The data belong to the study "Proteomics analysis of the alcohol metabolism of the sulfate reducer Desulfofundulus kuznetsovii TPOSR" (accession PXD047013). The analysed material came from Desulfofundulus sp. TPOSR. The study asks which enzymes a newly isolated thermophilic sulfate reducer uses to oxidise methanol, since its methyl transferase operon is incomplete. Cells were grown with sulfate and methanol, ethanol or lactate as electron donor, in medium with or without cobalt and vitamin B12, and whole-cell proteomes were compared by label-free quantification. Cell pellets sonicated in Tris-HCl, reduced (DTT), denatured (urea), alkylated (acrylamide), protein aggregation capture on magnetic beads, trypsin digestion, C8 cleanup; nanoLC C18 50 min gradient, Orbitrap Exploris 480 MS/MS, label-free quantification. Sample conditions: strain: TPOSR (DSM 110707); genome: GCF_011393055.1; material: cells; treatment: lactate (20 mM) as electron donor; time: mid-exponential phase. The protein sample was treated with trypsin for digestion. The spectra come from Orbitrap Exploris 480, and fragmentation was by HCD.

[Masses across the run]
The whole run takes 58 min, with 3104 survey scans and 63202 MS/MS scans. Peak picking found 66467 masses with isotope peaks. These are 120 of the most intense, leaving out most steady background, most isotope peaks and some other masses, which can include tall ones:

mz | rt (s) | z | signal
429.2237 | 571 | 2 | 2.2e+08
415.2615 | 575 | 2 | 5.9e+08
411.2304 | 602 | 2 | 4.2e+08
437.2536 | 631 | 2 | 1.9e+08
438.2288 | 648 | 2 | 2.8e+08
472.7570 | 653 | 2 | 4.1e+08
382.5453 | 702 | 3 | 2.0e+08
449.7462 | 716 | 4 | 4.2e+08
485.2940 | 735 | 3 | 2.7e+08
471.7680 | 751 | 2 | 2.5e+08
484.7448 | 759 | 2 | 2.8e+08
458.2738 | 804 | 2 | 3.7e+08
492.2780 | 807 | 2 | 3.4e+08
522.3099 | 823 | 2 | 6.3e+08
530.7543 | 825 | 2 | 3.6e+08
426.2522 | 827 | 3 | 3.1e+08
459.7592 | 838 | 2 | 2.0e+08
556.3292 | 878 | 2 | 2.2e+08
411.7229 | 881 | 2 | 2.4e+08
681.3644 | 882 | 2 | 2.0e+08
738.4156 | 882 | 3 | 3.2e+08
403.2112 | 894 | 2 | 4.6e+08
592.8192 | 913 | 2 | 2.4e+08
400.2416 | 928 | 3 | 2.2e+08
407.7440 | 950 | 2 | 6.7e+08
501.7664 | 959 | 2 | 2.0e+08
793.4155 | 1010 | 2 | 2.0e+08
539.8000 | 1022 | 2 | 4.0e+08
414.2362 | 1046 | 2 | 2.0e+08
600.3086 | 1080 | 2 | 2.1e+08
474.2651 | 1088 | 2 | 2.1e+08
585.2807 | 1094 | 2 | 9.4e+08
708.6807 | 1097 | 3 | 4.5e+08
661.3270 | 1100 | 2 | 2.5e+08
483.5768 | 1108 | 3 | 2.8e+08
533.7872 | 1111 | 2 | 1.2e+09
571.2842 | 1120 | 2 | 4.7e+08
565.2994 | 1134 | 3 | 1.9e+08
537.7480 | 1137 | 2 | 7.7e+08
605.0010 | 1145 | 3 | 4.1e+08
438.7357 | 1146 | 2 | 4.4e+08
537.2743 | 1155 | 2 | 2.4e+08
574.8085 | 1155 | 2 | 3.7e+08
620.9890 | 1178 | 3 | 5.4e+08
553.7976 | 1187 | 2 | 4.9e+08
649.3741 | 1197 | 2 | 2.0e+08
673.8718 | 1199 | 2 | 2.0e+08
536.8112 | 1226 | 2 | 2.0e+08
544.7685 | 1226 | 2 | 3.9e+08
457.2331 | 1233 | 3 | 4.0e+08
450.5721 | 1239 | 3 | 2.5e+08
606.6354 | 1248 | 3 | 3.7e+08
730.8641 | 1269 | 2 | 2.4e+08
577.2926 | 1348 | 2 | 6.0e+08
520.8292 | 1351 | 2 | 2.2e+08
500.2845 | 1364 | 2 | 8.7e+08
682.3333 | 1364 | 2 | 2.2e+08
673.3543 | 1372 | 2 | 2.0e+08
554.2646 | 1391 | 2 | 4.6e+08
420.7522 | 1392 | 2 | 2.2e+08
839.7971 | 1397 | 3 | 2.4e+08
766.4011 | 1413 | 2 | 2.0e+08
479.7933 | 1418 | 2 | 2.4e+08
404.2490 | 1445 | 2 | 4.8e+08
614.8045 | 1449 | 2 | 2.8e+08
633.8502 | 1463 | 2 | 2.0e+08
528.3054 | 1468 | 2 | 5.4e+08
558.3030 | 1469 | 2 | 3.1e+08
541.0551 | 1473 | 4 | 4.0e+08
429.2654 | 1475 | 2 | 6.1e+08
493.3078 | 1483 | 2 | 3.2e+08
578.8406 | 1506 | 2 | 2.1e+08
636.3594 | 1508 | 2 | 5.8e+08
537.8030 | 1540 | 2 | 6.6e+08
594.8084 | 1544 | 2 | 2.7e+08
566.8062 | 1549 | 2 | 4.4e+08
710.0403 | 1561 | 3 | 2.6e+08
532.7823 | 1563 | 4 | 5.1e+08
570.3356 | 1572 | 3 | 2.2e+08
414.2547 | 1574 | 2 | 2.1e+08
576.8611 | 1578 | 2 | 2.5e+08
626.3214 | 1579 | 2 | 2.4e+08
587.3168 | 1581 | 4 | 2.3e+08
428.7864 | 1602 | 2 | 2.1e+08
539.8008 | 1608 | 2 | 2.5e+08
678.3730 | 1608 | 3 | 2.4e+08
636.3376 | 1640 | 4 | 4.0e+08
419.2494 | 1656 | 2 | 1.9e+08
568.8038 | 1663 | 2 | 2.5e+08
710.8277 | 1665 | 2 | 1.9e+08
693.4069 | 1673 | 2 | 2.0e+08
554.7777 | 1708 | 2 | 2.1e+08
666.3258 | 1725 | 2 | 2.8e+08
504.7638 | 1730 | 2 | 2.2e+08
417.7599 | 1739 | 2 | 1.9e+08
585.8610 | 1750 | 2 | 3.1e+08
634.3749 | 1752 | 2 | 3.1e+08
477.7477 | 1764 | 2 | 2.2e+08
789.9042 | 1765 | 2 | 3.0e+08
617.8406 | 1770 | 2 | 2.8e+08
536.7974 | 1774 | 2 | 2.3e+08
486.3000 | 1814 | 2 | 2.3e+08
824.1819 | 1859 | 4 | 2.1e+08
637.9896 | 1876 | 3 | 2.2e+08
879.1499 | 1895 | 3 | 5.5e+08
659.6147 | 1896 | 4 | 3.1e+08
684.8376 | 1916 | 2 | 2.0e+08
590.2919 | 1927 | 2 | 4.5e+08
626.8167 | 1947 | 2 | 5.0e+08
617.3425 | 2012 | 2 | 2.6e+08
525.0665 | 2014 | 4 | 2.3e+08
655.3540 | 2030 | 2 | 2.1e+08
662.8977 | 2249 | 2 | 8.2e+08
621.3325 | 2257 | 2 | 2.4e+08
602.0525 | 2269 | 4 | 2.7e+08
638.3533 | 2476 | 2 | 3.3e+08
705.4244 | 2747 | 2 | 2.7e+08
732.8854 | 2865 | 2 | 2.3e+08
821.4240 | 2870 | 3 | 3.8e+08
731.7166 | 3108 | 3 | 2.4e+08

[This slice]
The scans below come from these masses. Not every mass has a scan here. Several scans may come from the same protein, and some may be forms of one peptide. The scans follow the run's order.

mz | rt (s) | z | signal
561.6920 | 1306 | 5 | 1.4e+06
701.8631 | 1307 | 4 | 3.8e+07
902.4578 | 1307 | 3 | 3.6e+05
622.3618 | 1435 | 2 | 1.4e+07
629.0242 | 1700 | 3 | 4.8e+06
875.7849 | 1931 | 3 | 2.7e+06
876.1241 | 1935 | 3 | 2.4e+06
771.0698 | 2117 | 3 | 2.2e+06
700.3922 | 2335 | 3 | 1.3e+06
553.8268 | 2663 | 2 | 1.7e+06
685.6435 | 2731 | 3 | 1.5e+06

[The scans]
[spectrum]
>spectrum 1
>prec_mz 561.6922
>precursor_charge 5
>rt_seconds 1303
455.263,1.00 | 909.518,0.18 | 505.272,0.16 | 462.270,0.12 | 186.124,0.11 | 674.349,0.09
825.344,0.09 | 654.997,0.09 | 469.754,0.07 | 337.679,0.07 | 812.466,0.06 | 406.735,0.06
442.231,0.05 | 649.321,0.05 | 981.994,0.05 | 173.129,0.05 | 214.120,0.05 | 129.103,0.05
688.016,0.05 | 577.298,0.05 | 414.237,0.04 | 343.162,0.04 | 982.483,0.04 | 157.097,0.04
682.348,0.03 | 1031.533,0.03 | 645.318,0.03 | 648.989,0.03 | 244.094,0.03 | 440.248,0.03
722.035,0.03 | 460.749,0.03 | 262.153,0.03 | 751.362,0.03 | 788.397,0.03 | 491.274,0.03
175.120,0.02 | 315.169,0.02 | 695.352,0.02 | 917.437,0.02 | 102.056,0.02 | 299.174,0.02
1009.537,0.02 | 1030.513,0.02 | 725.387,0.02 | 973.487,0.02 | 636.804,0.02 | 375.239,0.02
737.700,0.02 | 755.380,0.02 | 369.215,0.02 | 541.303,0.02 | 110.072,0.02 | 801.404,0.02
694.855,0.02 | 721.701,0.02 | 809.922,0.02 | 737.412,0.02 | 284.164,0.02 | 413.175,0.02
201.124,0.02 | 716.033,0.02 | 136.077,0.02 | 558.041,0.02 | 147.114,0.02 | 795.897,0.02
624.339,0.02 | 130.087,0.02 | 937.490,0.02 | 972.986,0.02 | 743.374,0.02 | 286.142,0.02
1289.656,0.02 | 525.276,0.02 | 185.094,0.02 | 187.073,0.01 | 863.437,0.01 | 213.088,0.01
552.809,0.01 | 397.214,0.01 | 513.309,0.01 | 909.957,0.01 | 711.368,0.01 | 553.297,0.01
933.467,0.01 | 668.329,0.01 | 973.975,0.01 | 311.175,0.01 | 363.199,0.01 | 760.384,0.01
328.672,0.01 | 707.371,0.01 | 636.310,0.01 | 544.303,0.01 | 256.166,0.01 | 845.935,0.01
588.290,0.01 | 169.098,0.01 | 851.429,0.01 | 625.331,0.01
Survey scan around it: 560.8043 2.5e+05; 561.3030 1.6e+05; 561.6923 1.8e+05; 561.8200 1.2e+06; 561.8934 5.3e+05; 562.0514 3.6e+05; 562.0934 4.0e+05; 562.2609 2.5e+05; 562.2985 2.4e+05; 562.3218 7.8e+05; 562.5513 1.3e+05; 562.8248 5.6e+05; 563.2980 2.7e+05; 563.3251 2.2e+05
Rank 1: VGEGVVTTVGSAESHKHVLENPDSISR (99%)
Protein: Flotillin-like protein FloA (floA, A0A1M6AAI3, Desulfofundulus thermosubterraneus)
Annotated peaks: 175.120 [y1], 262.153 [y2], 375.239 [y3], 462.270 [y4], 577.298 [y5], 674.349 [y6], 337.679 [y6(2+)], 788.397 [y7], 917.437 [y8], 1030.513 [y9], 809.922 [y14(2+)], 909.957 [y16(2+)], 981.994 [y18(2+)], 654.997 [y18(3+)], 1031.533 [y19(2+)], 688.016 [y19(3+)], 721.701 [y20(3+)], 755.380 [y21(3+)], 157.097 [b2], 286.142 [b3], 343.162 [b4], 442.231 [b5], 541.303 [b6], 743.374 [b22(3+)], 328.672 [y6-18(2+)], 801.404 [y14-17(2+)], 972.986 [y18-18(2+)], 973.487 [y18-17(2+)], 624.339 [b7-18], 725.387 [b8-18], 129.103 [a2], 315.169 [a4], 414.237 [a5], 513.309 [a6], 244.094 [int(GEG)], 256.166 [int(GVV)], 102.056 [immonium E], 110.072 [immonium H], 722.035 [y20(3+) isotope]

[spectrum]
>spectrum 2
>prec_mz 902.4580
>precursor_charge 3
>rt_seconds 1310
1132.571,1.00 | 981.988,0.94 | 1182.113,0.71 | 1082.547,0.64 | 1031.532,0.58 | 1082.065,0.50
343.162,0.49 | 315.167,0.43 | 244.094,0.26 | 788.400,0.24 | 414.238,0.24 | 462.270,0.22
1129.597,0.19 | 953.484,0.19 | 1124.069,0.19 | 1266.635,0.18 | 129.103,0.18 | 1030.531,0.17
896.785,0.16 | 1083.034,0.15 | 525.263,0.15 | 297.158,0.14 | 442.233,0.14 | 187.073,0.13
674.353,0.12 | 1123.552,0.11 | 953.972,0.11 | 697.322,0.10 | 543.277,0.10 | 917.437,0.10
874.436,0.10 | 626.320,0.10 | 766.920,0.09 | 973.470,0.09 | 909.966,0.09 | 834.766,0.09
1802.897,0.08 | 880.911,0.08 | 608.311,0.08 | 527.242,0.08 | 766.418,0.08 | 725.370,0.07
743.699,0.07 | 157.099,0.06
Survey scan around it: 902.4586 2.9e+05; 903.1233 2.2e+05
Against scan 1, the neutral mass is about 99.07 Da lighter. The two peak together, so the shorter may have broken off the longer in the ion source. Shared peaks include scan 1's y4, y6, y7, y8, y9, y16(2+), y18(2+) and y19(2+). Shifted by that mass: that scan's b3 to 187.073 (b2 here), b4 to 244.094 (b3 here), b5 to 343.162 (b4 here), b6 to 442.233 (b5 here).
Rank 1: GEGVVTTVGSAESHKHVLENPDSISR (99%)
Protein: Flotillin-like protein FloA (floA, A0A1M6AAI3, Desulfofundulus thermosubterraneus)
Annotated peaks: 462.270 [y4], 674.353 [y6], 788.400 [y7], 917.437 [y8], 1030.531 [y9], 1129.597 [y10], 1266.635 [y11], 766.418 [y13(2+)], 874.436 [y15(2+)], 909.966 [y16(2+)], 953.484 [y17(2+)], 981.988 [y18(2+)], 1031.532 [y19(2+)], 1082.065 [y20(2+)], 1132.571 [y21(2+)], 1182.113 [y22(2+)], 187.073 [b2], 244.094 [b3], 343.162 [b4], 442.233 [b5], 543.277 [b6], 973.470 [y18-17(2+)], 1123.552 [y21-18(2+)], 1124.069 [y21-17(2+)], 525.263 [b6-18], 626.320 [b7-18], 315.167 [a4], 414.238 [a5], 896.785 [precursor-17(3+)], 129.103 [int(GV-28)], 157.099 [int(GV)], 766.920 [y13(2+) isotope]

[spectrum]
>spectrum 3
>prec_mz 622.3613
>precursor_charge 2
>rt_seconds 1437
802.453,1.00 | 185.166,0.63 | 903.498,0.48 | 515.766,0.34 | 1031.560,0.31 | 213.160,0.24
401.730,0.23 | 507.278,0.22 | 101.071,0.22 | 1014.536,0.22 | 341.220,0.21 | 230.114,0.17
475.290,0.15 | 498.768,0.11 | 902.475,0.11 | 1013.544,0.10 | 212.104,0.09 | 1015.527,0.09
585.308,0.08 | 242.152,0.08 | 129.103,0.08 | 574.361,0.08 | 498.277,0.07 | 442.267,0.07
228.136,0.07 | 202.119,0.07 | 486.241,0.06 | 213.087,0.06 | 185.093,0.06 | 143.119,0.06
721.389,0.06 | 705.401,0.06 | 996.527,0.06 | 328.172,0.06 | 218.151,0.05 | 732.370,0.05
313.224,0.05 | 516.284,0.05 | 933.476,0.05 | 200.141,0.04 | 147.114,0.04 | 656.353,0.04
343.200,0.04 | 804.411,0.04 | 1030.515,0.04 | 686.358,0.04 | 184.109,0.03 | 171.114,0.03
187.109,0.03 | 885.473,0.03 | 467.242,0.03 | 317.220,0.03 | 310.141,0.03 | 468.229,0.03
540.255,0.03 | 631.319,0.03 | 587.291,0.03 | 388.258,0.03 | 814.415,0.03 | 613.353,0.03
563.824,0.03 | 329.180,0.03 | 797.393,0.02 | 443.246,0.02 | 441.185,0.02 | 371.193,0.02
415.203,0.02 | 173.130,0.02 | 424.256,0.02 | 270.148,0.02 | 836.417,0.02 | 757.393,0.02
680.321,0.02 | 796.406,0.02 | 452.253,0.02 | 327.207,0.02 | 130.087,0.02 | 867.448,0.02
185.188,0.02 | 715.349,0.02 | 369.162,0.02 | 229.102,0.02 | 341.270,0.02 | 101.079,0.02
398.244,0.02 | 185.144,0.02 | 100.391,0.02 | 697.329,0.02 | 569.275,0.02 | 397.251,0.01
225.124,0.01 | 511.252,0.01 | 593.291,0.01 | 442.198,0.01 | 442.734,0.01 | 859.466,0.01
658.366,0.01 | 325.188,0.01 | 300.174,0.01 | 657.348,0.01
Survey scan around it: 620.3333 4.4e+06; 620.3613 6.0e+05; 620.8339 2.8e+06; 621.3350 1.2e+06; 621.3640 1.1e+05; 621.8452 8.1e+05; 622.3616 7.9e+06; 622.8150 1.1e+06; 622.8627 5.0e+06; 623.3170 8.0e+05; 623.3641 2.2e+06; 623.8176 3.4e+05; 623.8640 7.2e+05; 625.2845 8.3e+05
Rank 1: VIQTPMVSAVAK (99%)
Protein: Flotillin-like protein FloA (floA, A0A1M6AAI3, Desulfofundulus thermosubterraneus)
Annotated peaks: 147.114 [y1], 218.151 [y2], 317.220 [y3], 388.258 [y4], 475.290 [y5], 574.361 [y6], 705.401 [y7], 802.453 [y8], 401.730 [y8(2+)], 903.498 [y9], 452.253 [y9(2+)], 1031.560 [y10], 516.284 [y10(2+)], 213.160 [b2], 341.220 [b3], 442.267 [b4], 129.103 [y1-18], 130.087 [y1-17], 200.141 [y2-18], 443.246 [y9-18(2+)], 1013.544 [y10-18], 1014.536 [y10-17], 507.278 [y10-18(2+)], 563.824 [y11-18(2+)], 424.256 [b4-18], 185.166 [a2], 313.224 [a3], 613.353 [precursor-18(2+)], 143.119 [int(AV-28)], 171.114 [int(AV)], 187.109 [int(VS)], 202.119 [int(QT-28)], 212.104 [int(QT-18)], 229.102 [int(PM)], 230.114 [int(QT)], 242.152 [int(IQ)], 325.188 [int(IQT-18)], 328.172 [int(PMV)], 343.200 [int(IQT)], 415.203 [int(PMVS)], 486.241 [int(PMVSA)], 585.308 [int(PMVSAV)], 101.071 [immonium Q]
Apparently also in the isolation window: DVPPDPIYNSK (2+), giving 511.252 [y4], 721.389 [y6], 836.417 [y7], 933.476 [y8]

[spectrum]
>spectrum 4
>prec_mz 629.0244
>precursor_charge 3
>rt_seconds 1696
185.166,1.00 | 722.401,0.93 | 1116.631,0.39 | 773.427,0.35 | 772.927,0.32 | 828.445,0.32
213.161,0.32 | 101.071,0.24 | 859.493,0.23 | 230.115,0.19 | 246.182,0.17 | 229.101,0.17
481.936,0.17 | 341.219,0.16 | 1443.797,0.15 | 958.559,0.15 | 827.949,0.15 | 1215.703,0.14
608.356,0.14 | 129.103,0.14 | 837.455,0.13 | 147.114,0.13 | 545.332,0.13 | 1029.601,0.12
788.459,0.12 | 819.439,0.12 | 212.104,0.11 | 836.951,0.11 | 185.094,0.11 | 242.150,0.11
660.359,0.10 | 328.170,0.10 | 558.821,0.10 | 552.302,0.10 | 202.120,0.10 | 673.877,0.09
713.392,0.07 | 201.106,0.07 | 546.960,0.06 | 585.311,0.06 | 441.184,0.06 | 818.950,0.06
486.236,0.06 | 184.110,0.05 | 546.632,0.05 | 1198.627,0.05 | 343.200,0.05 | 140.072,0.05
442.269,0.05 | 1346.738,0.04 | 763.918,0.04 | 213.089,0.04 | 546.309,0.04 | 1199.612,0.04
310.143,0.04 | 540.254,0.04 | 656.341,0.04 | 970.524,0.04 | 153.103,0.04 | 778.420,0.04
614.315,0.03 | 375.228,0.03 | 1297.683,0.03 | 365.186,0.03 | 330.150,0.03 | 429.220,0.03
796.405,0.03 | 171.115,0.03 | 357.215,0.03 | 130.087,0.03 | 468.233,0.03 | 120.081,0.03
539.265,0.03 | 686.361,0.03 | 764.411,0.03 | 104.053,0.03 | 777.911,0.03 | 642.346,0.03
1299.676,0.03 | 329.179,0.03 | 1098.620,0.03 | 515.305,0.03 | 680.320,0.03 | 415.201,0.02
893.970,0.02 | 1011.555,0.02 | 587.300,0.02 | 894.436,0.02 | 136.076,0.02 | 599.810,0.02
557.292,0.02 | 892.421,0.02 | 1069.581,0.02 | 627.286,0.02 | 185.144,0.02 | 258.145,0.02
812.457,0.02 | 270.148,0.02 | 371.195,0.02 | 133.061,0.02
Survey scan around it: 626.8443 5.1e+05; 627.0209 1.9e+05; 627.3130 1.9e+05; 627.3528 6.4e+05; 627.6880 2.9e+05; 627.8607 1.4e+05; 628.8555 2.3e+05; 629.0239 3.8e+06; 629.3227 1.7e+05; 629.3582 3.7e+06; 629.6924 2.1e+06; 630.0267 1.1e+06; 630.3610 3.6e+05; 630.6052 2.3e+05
Against scan 3, the neutral mass is about 641.34 Da heavier. The peaks in common include that scan's b2, b3, b4 and y1. Moved by the same mass: that scan's y2 to 859.493 (y8 here), y3 to 958.559 (y9 here), y4 to 1029.601 (y10 here), y5 to 1116.631 (y11 here), y6 to 1215.703 (y12 here).
Rank 1: VIQTPMVSAVAKDGIEVK (99%)
Protein: Flotillin-like protein FloA (floA, A0A1M6AAI3, Desulfofundulus thermosubterraneus)
Annotated peaks: 147.114 [y1], 246.182 [y2], 375.228 [y3], 545.332 [y5], 660.359 [y6], 788.459 [y7], 859.493 [y8], 958.559 [y9], 1029.601 [y10], 515.305 [y10(2+)], 1116.631 [y11], 558.821 [y11(2+)], 1215.703 [y12], 608.356 [y12(2+)], 1346.738 [y13], 673.877 [y13(2+)], 1443.797 [y14], 722.401 [y14(2+)], 772.927 [y15(2+)], 836.951 [y16(2+)], 213.161 [b2], 341.219 [b3], 442.269 [b4], 129.103 [y1-18], 130.087 [y1-17], 357.215 [y3-18], 642.346 [y6-18], 1098.620 [y11-18], 713.392 [y14-18(2+)], 763.918 [y15-18(2+)], 764.411 [y15-17(2+)], 827.949 [y16-18(2+)], 828.445 [y16-17(2+)], 185.166 [a2], 171.115 [int(AV)], 201.106 [int(PM-28)], 202.120 [int(QT-28)], 212.104 [int(QT-18)], 229.101 [int(PM)], 230.115 [int(QT)], 242.150 [int(IQ)], 258.145 [int(VSA)], 328.170 [int(PMV)], 330.150 [int(TPM)], 343.200 [int(IQT)], 415.201 [int(PMVS)], 429.220 [int(TPMV)], 585.311 [int(PMVSAV)], 101.071 [immonium Q], 104.053 [immonium M], 773.427 [y15(2+) isotope], 837.455 [y16(2+) isotope]

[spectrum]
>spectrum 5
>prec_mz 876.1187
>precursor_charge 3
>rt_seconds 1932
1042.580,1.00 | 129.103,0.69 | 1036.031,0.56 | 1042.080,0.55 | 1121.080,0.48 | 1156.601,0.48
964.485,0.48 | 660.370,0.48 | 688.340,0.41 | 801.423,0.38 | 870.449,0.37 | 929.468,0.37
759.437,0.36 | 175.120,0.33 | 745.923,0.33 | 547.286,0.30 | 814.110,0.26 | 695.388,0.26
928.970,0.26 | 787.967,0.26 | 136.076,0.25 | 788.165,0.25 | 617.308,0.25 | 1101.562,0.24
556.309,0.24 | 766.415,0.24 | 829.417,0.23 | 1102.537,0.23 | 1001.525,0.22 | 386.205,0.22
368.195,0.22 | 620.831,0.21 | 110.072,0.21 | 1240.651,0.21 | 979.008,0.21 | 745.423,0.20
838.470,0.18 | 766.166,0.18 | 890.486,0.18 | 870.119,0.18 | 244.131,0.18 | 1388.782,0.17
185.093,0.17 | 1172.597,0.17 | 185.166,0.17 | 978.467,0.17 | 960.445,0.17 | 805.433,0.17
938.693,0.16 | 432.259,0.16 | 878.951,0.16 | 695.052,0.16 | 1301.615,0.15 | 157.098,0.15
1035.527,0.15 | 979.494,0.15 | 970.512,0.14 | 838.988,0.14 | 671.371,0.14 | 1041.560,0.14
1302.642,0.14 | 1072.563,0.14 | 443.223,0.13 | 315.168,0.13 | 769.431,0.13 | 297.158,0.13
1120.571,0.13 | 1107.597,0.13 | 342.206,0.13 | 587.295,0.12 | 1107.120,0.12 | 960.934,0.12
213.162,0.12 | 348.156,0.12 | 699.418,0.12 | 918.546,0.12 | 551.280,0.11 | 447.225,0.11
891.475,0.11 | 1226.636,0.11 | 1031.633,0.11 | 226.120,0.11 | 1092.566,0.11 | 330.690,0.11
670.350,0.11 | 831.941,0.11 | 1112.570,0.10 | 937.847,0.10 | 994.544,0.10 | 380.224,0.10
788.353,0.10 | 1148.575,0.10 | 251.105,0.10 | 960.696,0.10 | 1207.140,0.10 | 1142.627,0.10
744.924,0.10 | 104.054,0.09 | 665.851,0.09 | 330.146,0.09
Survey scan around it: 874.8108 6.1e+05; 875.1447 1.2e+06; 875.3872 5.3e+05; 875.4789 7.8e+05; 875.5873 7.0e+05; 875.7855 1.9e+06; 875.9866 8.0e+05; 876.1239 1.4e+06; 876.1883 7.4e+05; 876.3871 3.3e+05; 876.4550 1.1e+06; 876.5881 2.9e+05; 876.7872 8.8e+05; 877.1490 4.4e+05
Rank 1: ADKAGLNVTVN(+0.98)QLEAHYLAGGNVDR (75%) or ADKAGLNVTVNQ(+0.98)LEAHYLAGGNVDR (20%)
Protein: Flotillin-like protein FloA (floA, A0A1M6AAI3, Desulfofundulus thermosubterraneus)
Annotated peaks under the best match: 175.120 [y1], 617.308 [y6], 688.340 [y7], 801.423 [y8], 964.485 [y9], 1101.562 [y10], 551.280 [y10(2+)], 1172.597 [y11], 1301.615 [y12], 829.417 [y15(2+)], 878.951 [y16(2+)], 929.468 [y17(2+)], 979.008 [y18(2+)], 1036.031 [y19(2+)], 1092.566 [y20(2+)], 1121.080 [y21(2+)], 1156.601 [y22(2+)], 315.168 [b3], 386.205 [b4], 443.223 [b5], 556.309 [b6], 670.350 [b7], 769.431 [b8], 831.941 [b16(2+)], 1226.636 [b24(2+)], 1112.570 [y21-17(2+)], 297.158 [b3-18], 368.195 [b4-18], 185.093 [b4-17(2+)], 870.119 [precursor-18(3+)], 870.449 [precursor-17(3+)], 110.072 [immonium H], 136.076 [immonium Y]

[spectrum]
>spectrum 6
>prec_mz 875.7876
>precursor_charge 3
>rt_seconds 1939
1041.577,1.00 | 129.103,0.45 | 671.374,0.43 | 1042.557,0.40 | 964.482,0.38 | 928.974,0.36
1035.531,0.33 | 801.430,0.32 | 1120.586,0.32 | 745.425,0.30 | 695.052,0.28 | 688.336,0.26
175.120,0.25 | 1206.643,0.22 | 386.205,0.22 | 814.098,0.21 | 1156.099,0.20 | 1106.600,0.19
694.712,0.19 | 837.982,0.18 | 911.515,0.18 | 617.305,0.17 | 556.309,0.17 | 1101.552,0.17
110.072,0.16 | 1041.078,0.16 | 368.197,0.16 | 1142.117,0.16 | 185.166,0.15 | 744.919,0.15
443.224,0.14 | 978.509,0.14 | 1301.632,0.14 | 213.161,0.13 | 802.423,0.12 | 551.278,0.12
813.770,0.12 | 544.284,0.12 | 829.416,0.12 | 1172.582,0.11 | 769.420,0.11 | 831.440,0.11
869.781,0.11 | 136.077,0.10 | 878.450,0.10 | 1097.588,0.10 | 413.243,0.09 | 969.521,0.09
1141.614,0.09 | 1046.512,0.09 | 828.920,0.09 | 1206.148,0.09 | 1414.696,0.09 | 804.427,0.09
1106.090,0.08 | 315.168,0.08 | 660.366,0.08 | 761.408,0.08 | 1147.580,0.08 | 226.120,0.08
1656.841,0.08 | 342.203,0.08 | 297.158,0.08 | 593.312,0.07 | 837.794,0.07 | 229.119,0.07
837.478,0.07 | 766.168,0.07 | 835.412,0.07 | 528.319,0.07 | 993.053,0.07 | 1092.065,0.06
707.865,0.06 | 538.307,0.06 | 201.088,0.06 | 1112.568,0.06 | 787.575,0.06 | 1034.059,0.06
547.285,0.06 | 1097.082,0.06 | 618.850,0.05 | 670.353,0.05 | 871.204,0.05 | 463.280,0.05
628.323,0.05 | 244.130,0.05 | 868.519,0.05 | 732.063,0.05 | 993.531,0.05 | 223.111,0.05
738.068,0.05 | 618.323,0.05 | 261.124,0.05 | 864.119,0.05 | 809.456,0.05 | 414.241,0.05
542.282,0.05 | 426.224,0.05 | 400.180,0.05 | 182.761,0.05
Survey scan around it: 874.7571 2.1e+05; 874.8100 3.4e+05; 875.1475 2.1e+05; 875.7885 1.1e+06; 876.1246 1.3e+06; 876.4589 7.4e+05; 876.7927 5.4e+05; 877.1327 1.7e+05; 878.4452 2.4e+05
Rank 1: ADKAGLNVTVNQLEAHYLAGGNVDR (99%)
Protein: Flotillin-like protein FloA (floA, A0A1M6AAI3, Desulfofundulus thermosubterraneus)
Annotated peaks: 175.120 [y1], 617.305 [y6], 688.336 [y7], 801.430 [y8], 964.482 [y9], 1101.552 [y10], 551.278 [y10(2+)], 1172.582 [y11], 1301.632 [y12], 1414.696 [y13], 707.865 [y13(2+)], 1656.841 [y15], 828.920 [y15(2+)], 878.450 [y16(2+)], 928.974 [y17(2+)], 978.509 [y18(2+)], 1035.531 [y19(2+)], 1092.065 [y20(2+)], 1120.586 [y21(2+)], 1156.099 [y22(2+)], 813.770 [y23(3+)], 315.168 [b3], 386.205 [b4], 443.224 [b5], 556.309 [b6], 670.353 [b7], 769.420 [b8], 969.521 [b10], 831.440 [b16(2+)], 542.282 [y5-18], 1147.580 [y22-17(2+)], 297.158 [b3-18], 368.197 [b4-18], 538.307 [b6-18], 528.319 [a6], 869.781 [precursor-18(3+)], 201.088 [int(EA)], 244.130 [int(DK)], 110.072 [immonium H], 136.077 [immonium Y], 814.098 [y23(3+) isotope], 829.416 [y15(2+) isotope]

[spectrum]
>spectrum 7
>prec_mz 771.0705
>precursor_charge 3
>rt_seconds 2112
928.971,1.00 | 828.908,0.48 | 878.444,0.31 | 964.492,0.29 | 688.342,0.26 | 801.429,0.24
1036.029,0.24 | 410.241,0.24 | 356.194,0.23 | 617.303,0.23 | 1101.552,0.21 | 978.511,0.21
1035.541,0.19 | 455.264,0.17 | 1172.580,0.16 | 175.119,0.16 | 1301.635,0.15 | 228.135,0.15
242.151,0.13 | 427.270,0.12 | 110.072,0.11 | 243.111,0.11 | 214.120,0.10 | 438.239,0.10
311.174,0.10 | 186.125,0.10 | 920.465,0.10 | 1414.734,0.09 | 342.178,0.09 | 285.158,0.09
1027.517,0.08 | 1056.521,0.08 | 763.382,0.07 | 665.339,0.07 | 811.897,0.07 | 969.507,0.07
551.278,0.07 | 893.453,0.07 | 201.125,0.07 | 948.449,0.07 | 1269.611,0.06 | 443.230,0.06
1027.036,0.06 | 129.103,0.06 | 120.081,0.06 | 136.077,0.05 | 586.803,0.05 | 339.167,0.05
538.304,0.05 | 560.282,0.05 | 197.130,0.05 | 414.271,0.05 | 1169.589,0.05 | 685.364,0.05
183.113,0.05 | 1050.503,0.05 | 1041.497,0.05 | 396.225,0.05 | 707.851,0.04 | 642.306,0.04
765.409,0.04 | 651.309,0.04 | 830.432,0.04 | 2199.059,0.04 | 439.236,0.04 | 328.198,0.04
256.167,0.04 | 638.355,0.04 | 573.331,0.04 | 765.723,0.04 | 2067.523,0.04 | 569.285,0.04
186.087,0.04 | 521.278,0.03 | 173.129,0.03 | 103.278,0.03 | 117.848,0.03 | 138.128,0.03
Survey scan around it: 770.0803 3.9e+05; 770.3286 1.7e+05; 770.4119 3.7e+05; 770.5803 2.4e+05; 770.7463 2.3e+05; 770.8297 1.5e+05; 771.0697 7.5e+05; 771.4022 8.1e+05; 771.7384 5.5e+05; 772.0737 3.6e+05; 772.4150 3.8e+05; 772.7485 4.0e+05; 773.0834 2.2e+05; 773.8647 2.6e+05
Against scan 6, this peptide measures about 314.15 Da lighter. Recurring here: that scan's y11, y12, y13(2+), y15(2+), y16(2+), y17(2+), y18(2+) and y19(2+). Moved by the same mass: that scan's b6 to 242.151 (b3 here), b7 to 356.194 (b4 here), b8 to 455.264 (b5 here).
Rank 1: AGLNVTVNQLEAHYLAGGNVDR (99%)
Protein: Flotillin-like protein FloA (floA, A0A1M6AAI3, Desulfofundulus thermosubterraneus)
Annotated peaks: 175.119 [y1], 560.282 [y5], 617.303 [y6], 688.342 [y7], 801.429 [y8], 964.492 [y9], 1101.552 [y10], 551.278 [y10(2+)], 1172.580 [y11], 586.803 [y11(2+)], 1301.635 [y12], 651.309 [y12(2+)], 1414.734 [y13], 707.851 [y13(2+)], 828.908 [y15(2+)], 878.444 [y16(2+)], 928.971 [y17(2+)], 978.511 [y18(2+)], 1035.541 [y19(2+)], 242.151 [b3], 356.194 [b4], 455.264 [b5], 642.306 [y12-18(2+)], 763.382 [y14-17(2+)], 920.465 [y17-17(2+)], 969.507 [y18-18(2+)], 339.167 [b4-17], 438.239 [b5-17], 538.304 [b6-18], 638.355 [b7-17], 665.339 [b13-18(2+)], 328.198 [a4], 427.270 [a5], 765.409 [precursor-17(3+)], 173.129 [int(VT-28)], 183.113 [int(VT-18)], 186.087 [int(AGG)], 186.125 [int(NV-28)], 201.125 [int(VT)], 214.120 [int(NV)], 228.135 [int(LN)], 243.111 [int(NQ)], 285.158 [int(GLN)], 342.178 [int(VNQ)], 443.230 [int(TVNQ)], 110.072 [immonium H], 136.077 [immonium Y]

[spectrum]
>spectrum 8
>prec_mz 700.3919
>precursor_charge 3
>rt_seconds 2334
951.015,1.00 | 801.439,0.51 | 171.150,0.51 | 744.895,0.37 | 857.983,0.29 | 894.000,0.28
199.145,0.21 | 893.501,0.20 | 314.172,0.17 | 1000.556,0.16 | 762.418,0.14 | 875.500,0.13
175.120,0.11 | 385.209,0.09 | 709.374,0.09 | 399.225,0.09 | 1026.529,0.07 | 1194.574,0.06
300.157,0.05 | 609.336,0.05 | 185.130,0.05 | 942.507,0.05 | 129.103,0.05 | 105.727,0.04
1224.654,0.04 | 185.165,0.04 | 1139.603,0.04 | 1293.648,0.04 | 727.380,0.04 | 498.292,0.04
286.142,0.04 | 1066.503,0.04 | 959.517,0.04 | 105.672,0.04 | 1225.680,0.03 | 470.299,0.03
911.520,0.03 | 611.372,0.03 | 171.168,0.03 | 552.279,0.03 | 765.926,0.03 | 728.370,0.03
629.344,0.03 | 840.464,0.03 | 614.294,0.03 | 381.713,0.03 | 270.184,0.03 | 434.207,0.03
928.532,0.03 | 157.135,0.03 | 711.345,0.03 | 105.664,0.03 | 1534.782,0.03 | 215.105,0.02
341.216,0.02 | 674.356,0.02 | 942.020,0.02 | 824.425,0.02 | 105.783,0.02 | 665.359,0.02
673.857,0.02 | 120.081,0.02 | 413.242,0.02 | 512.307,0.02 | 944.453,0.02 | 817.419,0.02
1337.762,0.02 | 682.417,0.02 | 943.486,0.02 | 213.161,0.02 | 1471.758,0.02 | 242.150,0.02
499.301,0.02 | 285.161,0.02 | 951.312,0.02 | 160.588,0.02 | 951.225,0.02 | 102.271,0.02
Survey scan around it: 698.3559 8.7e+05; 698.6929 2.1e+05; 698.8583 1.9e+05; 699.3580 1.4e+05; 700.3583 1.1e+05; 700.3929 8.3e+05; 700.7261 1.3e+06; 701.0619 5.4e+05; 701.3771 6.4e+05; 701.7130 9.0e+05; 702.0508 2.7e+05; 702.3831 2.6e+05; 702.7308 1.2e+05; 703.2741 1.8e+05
Rank 1: VVDALIAAERADIPLTFER (99%)
Protein: Flotillin-like protein FloA (floA, A0A1M6AAI3, Desulfofundulus thermosubterraneus)
Annotated peaks: 175.120 [y1], 552.279 [y4], 665.359 [y5], 762.418 [y6], 381.713 [y6(2+)], 875.500 [y7], 609.336 [y10(2+)], 673.857 [y11(2+)], 709.374 [y12(2+)], 744.895 [y13(2+)], 801.439 [y14(2+)], 857.983 [y15(2+)], 893.501 [y16(2+)], 951.015 [y17(2+)], 1000.556 [y18(2+)], 199.145 [b2], 314.172 [b3], 385.209 [b4], 498.292 [b5], 611.372 [b6], 682.417 [b7], 1224.654 [b12], 1337.762 [b13], 434.207 [y3-17], 1471.758 [y13-17], 942.020 [y17-18(2+)], 942.507 [y17-17(2+)], 765.926 [b15-17(2+)], 171.150 [a2], 470.299 [a5], 215.105 [int(VD)], 286.142 [int(VDA)], 300.157 [int(DAL)], 399.225 [int(VDAL)], 413.242 [int(DALI)], 120.081 [immonium F], 674.356 [y11(2+) isotope], 894.000 [y16(2+) isotope]
Apparently also in the isolation window: LAGGVAVIQVGAATETEMKEK (3+), giving 185.130 [b2], 242.150 [b3], 1194.574 [y11], 1293.648 [y12], 1534.782 [y14]

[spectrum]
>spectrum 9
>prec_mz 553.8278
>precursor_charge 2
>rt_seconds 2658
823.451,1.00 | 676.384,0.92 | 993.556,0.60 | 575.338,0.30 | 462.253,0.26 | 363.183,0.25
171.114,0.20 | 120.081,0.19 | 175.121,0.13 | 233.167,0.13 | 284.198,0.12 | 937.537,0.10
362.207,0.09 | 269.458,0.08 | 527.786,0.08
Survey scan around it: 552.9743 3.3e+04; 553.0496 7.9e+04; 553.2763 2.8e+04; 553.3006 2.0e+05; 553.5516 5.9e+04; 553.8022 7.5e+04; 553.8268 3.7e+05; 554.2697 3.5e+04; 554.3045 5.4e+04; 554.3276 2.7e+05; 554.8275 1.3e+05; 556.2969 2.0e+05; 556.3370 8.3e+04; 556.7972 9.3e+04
Rank 1: IGIFTLVGMR (99%)
Protein: Flotillin-like protein FloA (floA, A0A1M6AAI3, Desulfofundulus thermosubterraneus)
Annotated peaks: 175.121 [y1], 363.183 [y3], 462.253 [y4], 575.338 [y5], 676.384 [y6], 823.451 [y7], 993.556 [y9], 171.114 [b2], 284.198 [b3], 362.207 [int(IFT)], 120.081 [immonium F]

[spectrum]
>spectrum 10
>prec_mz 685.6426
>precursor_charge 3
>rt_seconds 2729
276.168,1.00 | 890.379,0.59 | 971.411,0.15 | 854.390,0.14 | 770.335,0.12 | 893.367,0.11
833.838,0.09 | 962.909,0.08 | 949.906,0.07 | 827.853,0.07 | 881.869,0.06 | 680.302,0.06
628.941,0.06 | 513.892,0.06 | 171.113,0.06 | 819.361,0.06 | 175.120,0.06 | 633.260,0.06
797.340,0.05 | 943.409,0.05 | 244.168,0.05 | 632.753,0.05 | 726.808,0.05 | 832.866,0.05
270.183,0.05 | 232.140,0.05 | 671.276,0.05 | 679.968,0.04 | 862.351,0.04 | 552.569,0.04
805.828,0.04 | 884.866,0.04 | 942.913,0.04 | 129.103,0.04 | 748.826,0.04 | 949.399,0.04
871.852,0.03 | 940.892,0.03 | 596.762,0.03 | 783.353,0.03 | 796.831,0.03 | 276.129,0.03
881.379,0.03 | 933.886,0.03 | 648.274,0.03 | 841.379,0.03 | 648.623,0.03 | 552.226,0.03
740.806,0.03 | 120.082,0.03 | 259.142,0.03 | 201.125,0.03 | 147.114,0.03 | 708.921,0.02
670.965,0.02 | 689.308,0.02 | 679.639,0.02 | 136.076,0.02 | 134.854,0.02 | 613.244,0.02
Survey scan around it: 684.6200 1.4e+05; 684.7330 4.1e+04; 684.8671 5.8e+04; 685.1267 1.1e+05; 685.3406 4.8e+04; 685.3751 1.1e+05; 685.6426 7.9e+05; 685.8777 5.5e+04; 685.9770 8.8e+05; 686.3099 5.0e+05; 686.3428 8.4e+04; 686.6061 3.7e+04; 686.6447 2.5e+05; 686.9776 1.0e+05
Rank 1: LGVMDYYNMQNLLADTR plus a calcium ion in place of two protons (+37.947 Da), site not determined (35%)
Protein: Flotillin-like protein FloA (floA, A0A1M6AAI3, Desulfofundulus thermosubterraneus), if the peptide is right
Annotated peaks: 175.120 [y1], 276.168 [y2], 827.853 [y13(2+)], 893.367 [y14(2+)], 942.913 [y15(2+)], 628.941 [y15(3+)], 971.411 [y16(2+)], 171.113 [b2], 270.183 [b3], 259.142 [y2-17], 884.866 [y14-17(2+)], 933.886 [y15-18(2+)], 962.909 [y16-17(2+)], 679.639 [precursor-18(3+)], 679.968 [precursor-17(3+)], 136.076 [immonium Y], 680.302 [precursor-17(3+) isotope], 943.409 [y15(2+) isotope]

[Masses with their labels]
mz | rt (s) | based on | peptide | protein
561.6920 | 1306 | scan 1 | VGEGVVTTVGSAESHKHVLENPDSISR | floA
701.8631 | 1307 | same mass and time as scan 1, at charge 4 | VGEGVVTTVGSAESHKHVLENPDSISR | floA
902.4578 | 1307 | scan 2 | GEGVVTTVGSAESHKHVLENPDSISR | floA
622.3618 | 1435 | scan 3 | VIQTPMVSAVAK | floA
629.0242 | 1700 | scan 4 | VIQTPMVSAVAKDGIEVK | floA
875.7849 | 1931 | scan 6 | ADKAGLNVTVNQLEAHYLAGGNVDR | floA
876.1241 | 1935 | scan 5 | ADKAGLNVTVN(+0.98)QLEAHYLAGGNVDR (site uncertain) | floA
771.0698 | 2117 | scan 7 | AGLNVTVNQLEAHYLAGGNVDR | floA
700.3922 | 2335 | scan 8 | VVDALIAAERADIPLTFER | floA
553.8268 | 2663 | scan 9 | IGIFTLVGMR | floA
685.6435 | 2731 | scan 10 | LGVMDYYNMQNLLADTR plus a calcium ion in place of two protons (+37.947 Da), site not determined (only a guess) | floA, if the peptide is right

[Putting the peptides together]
- Scans 1, 2, 3, 4, 5, 6, 7, 8 and 9: 8 peptides of Flotillin-like protein FloA (floA, A0A1M6AAI3, Desulfofundulus thermosubterraneus). These scans cover residues 42-51, 67-110, 133-150 and 177-203 of its 338 residues. Scan 10 may belong here too.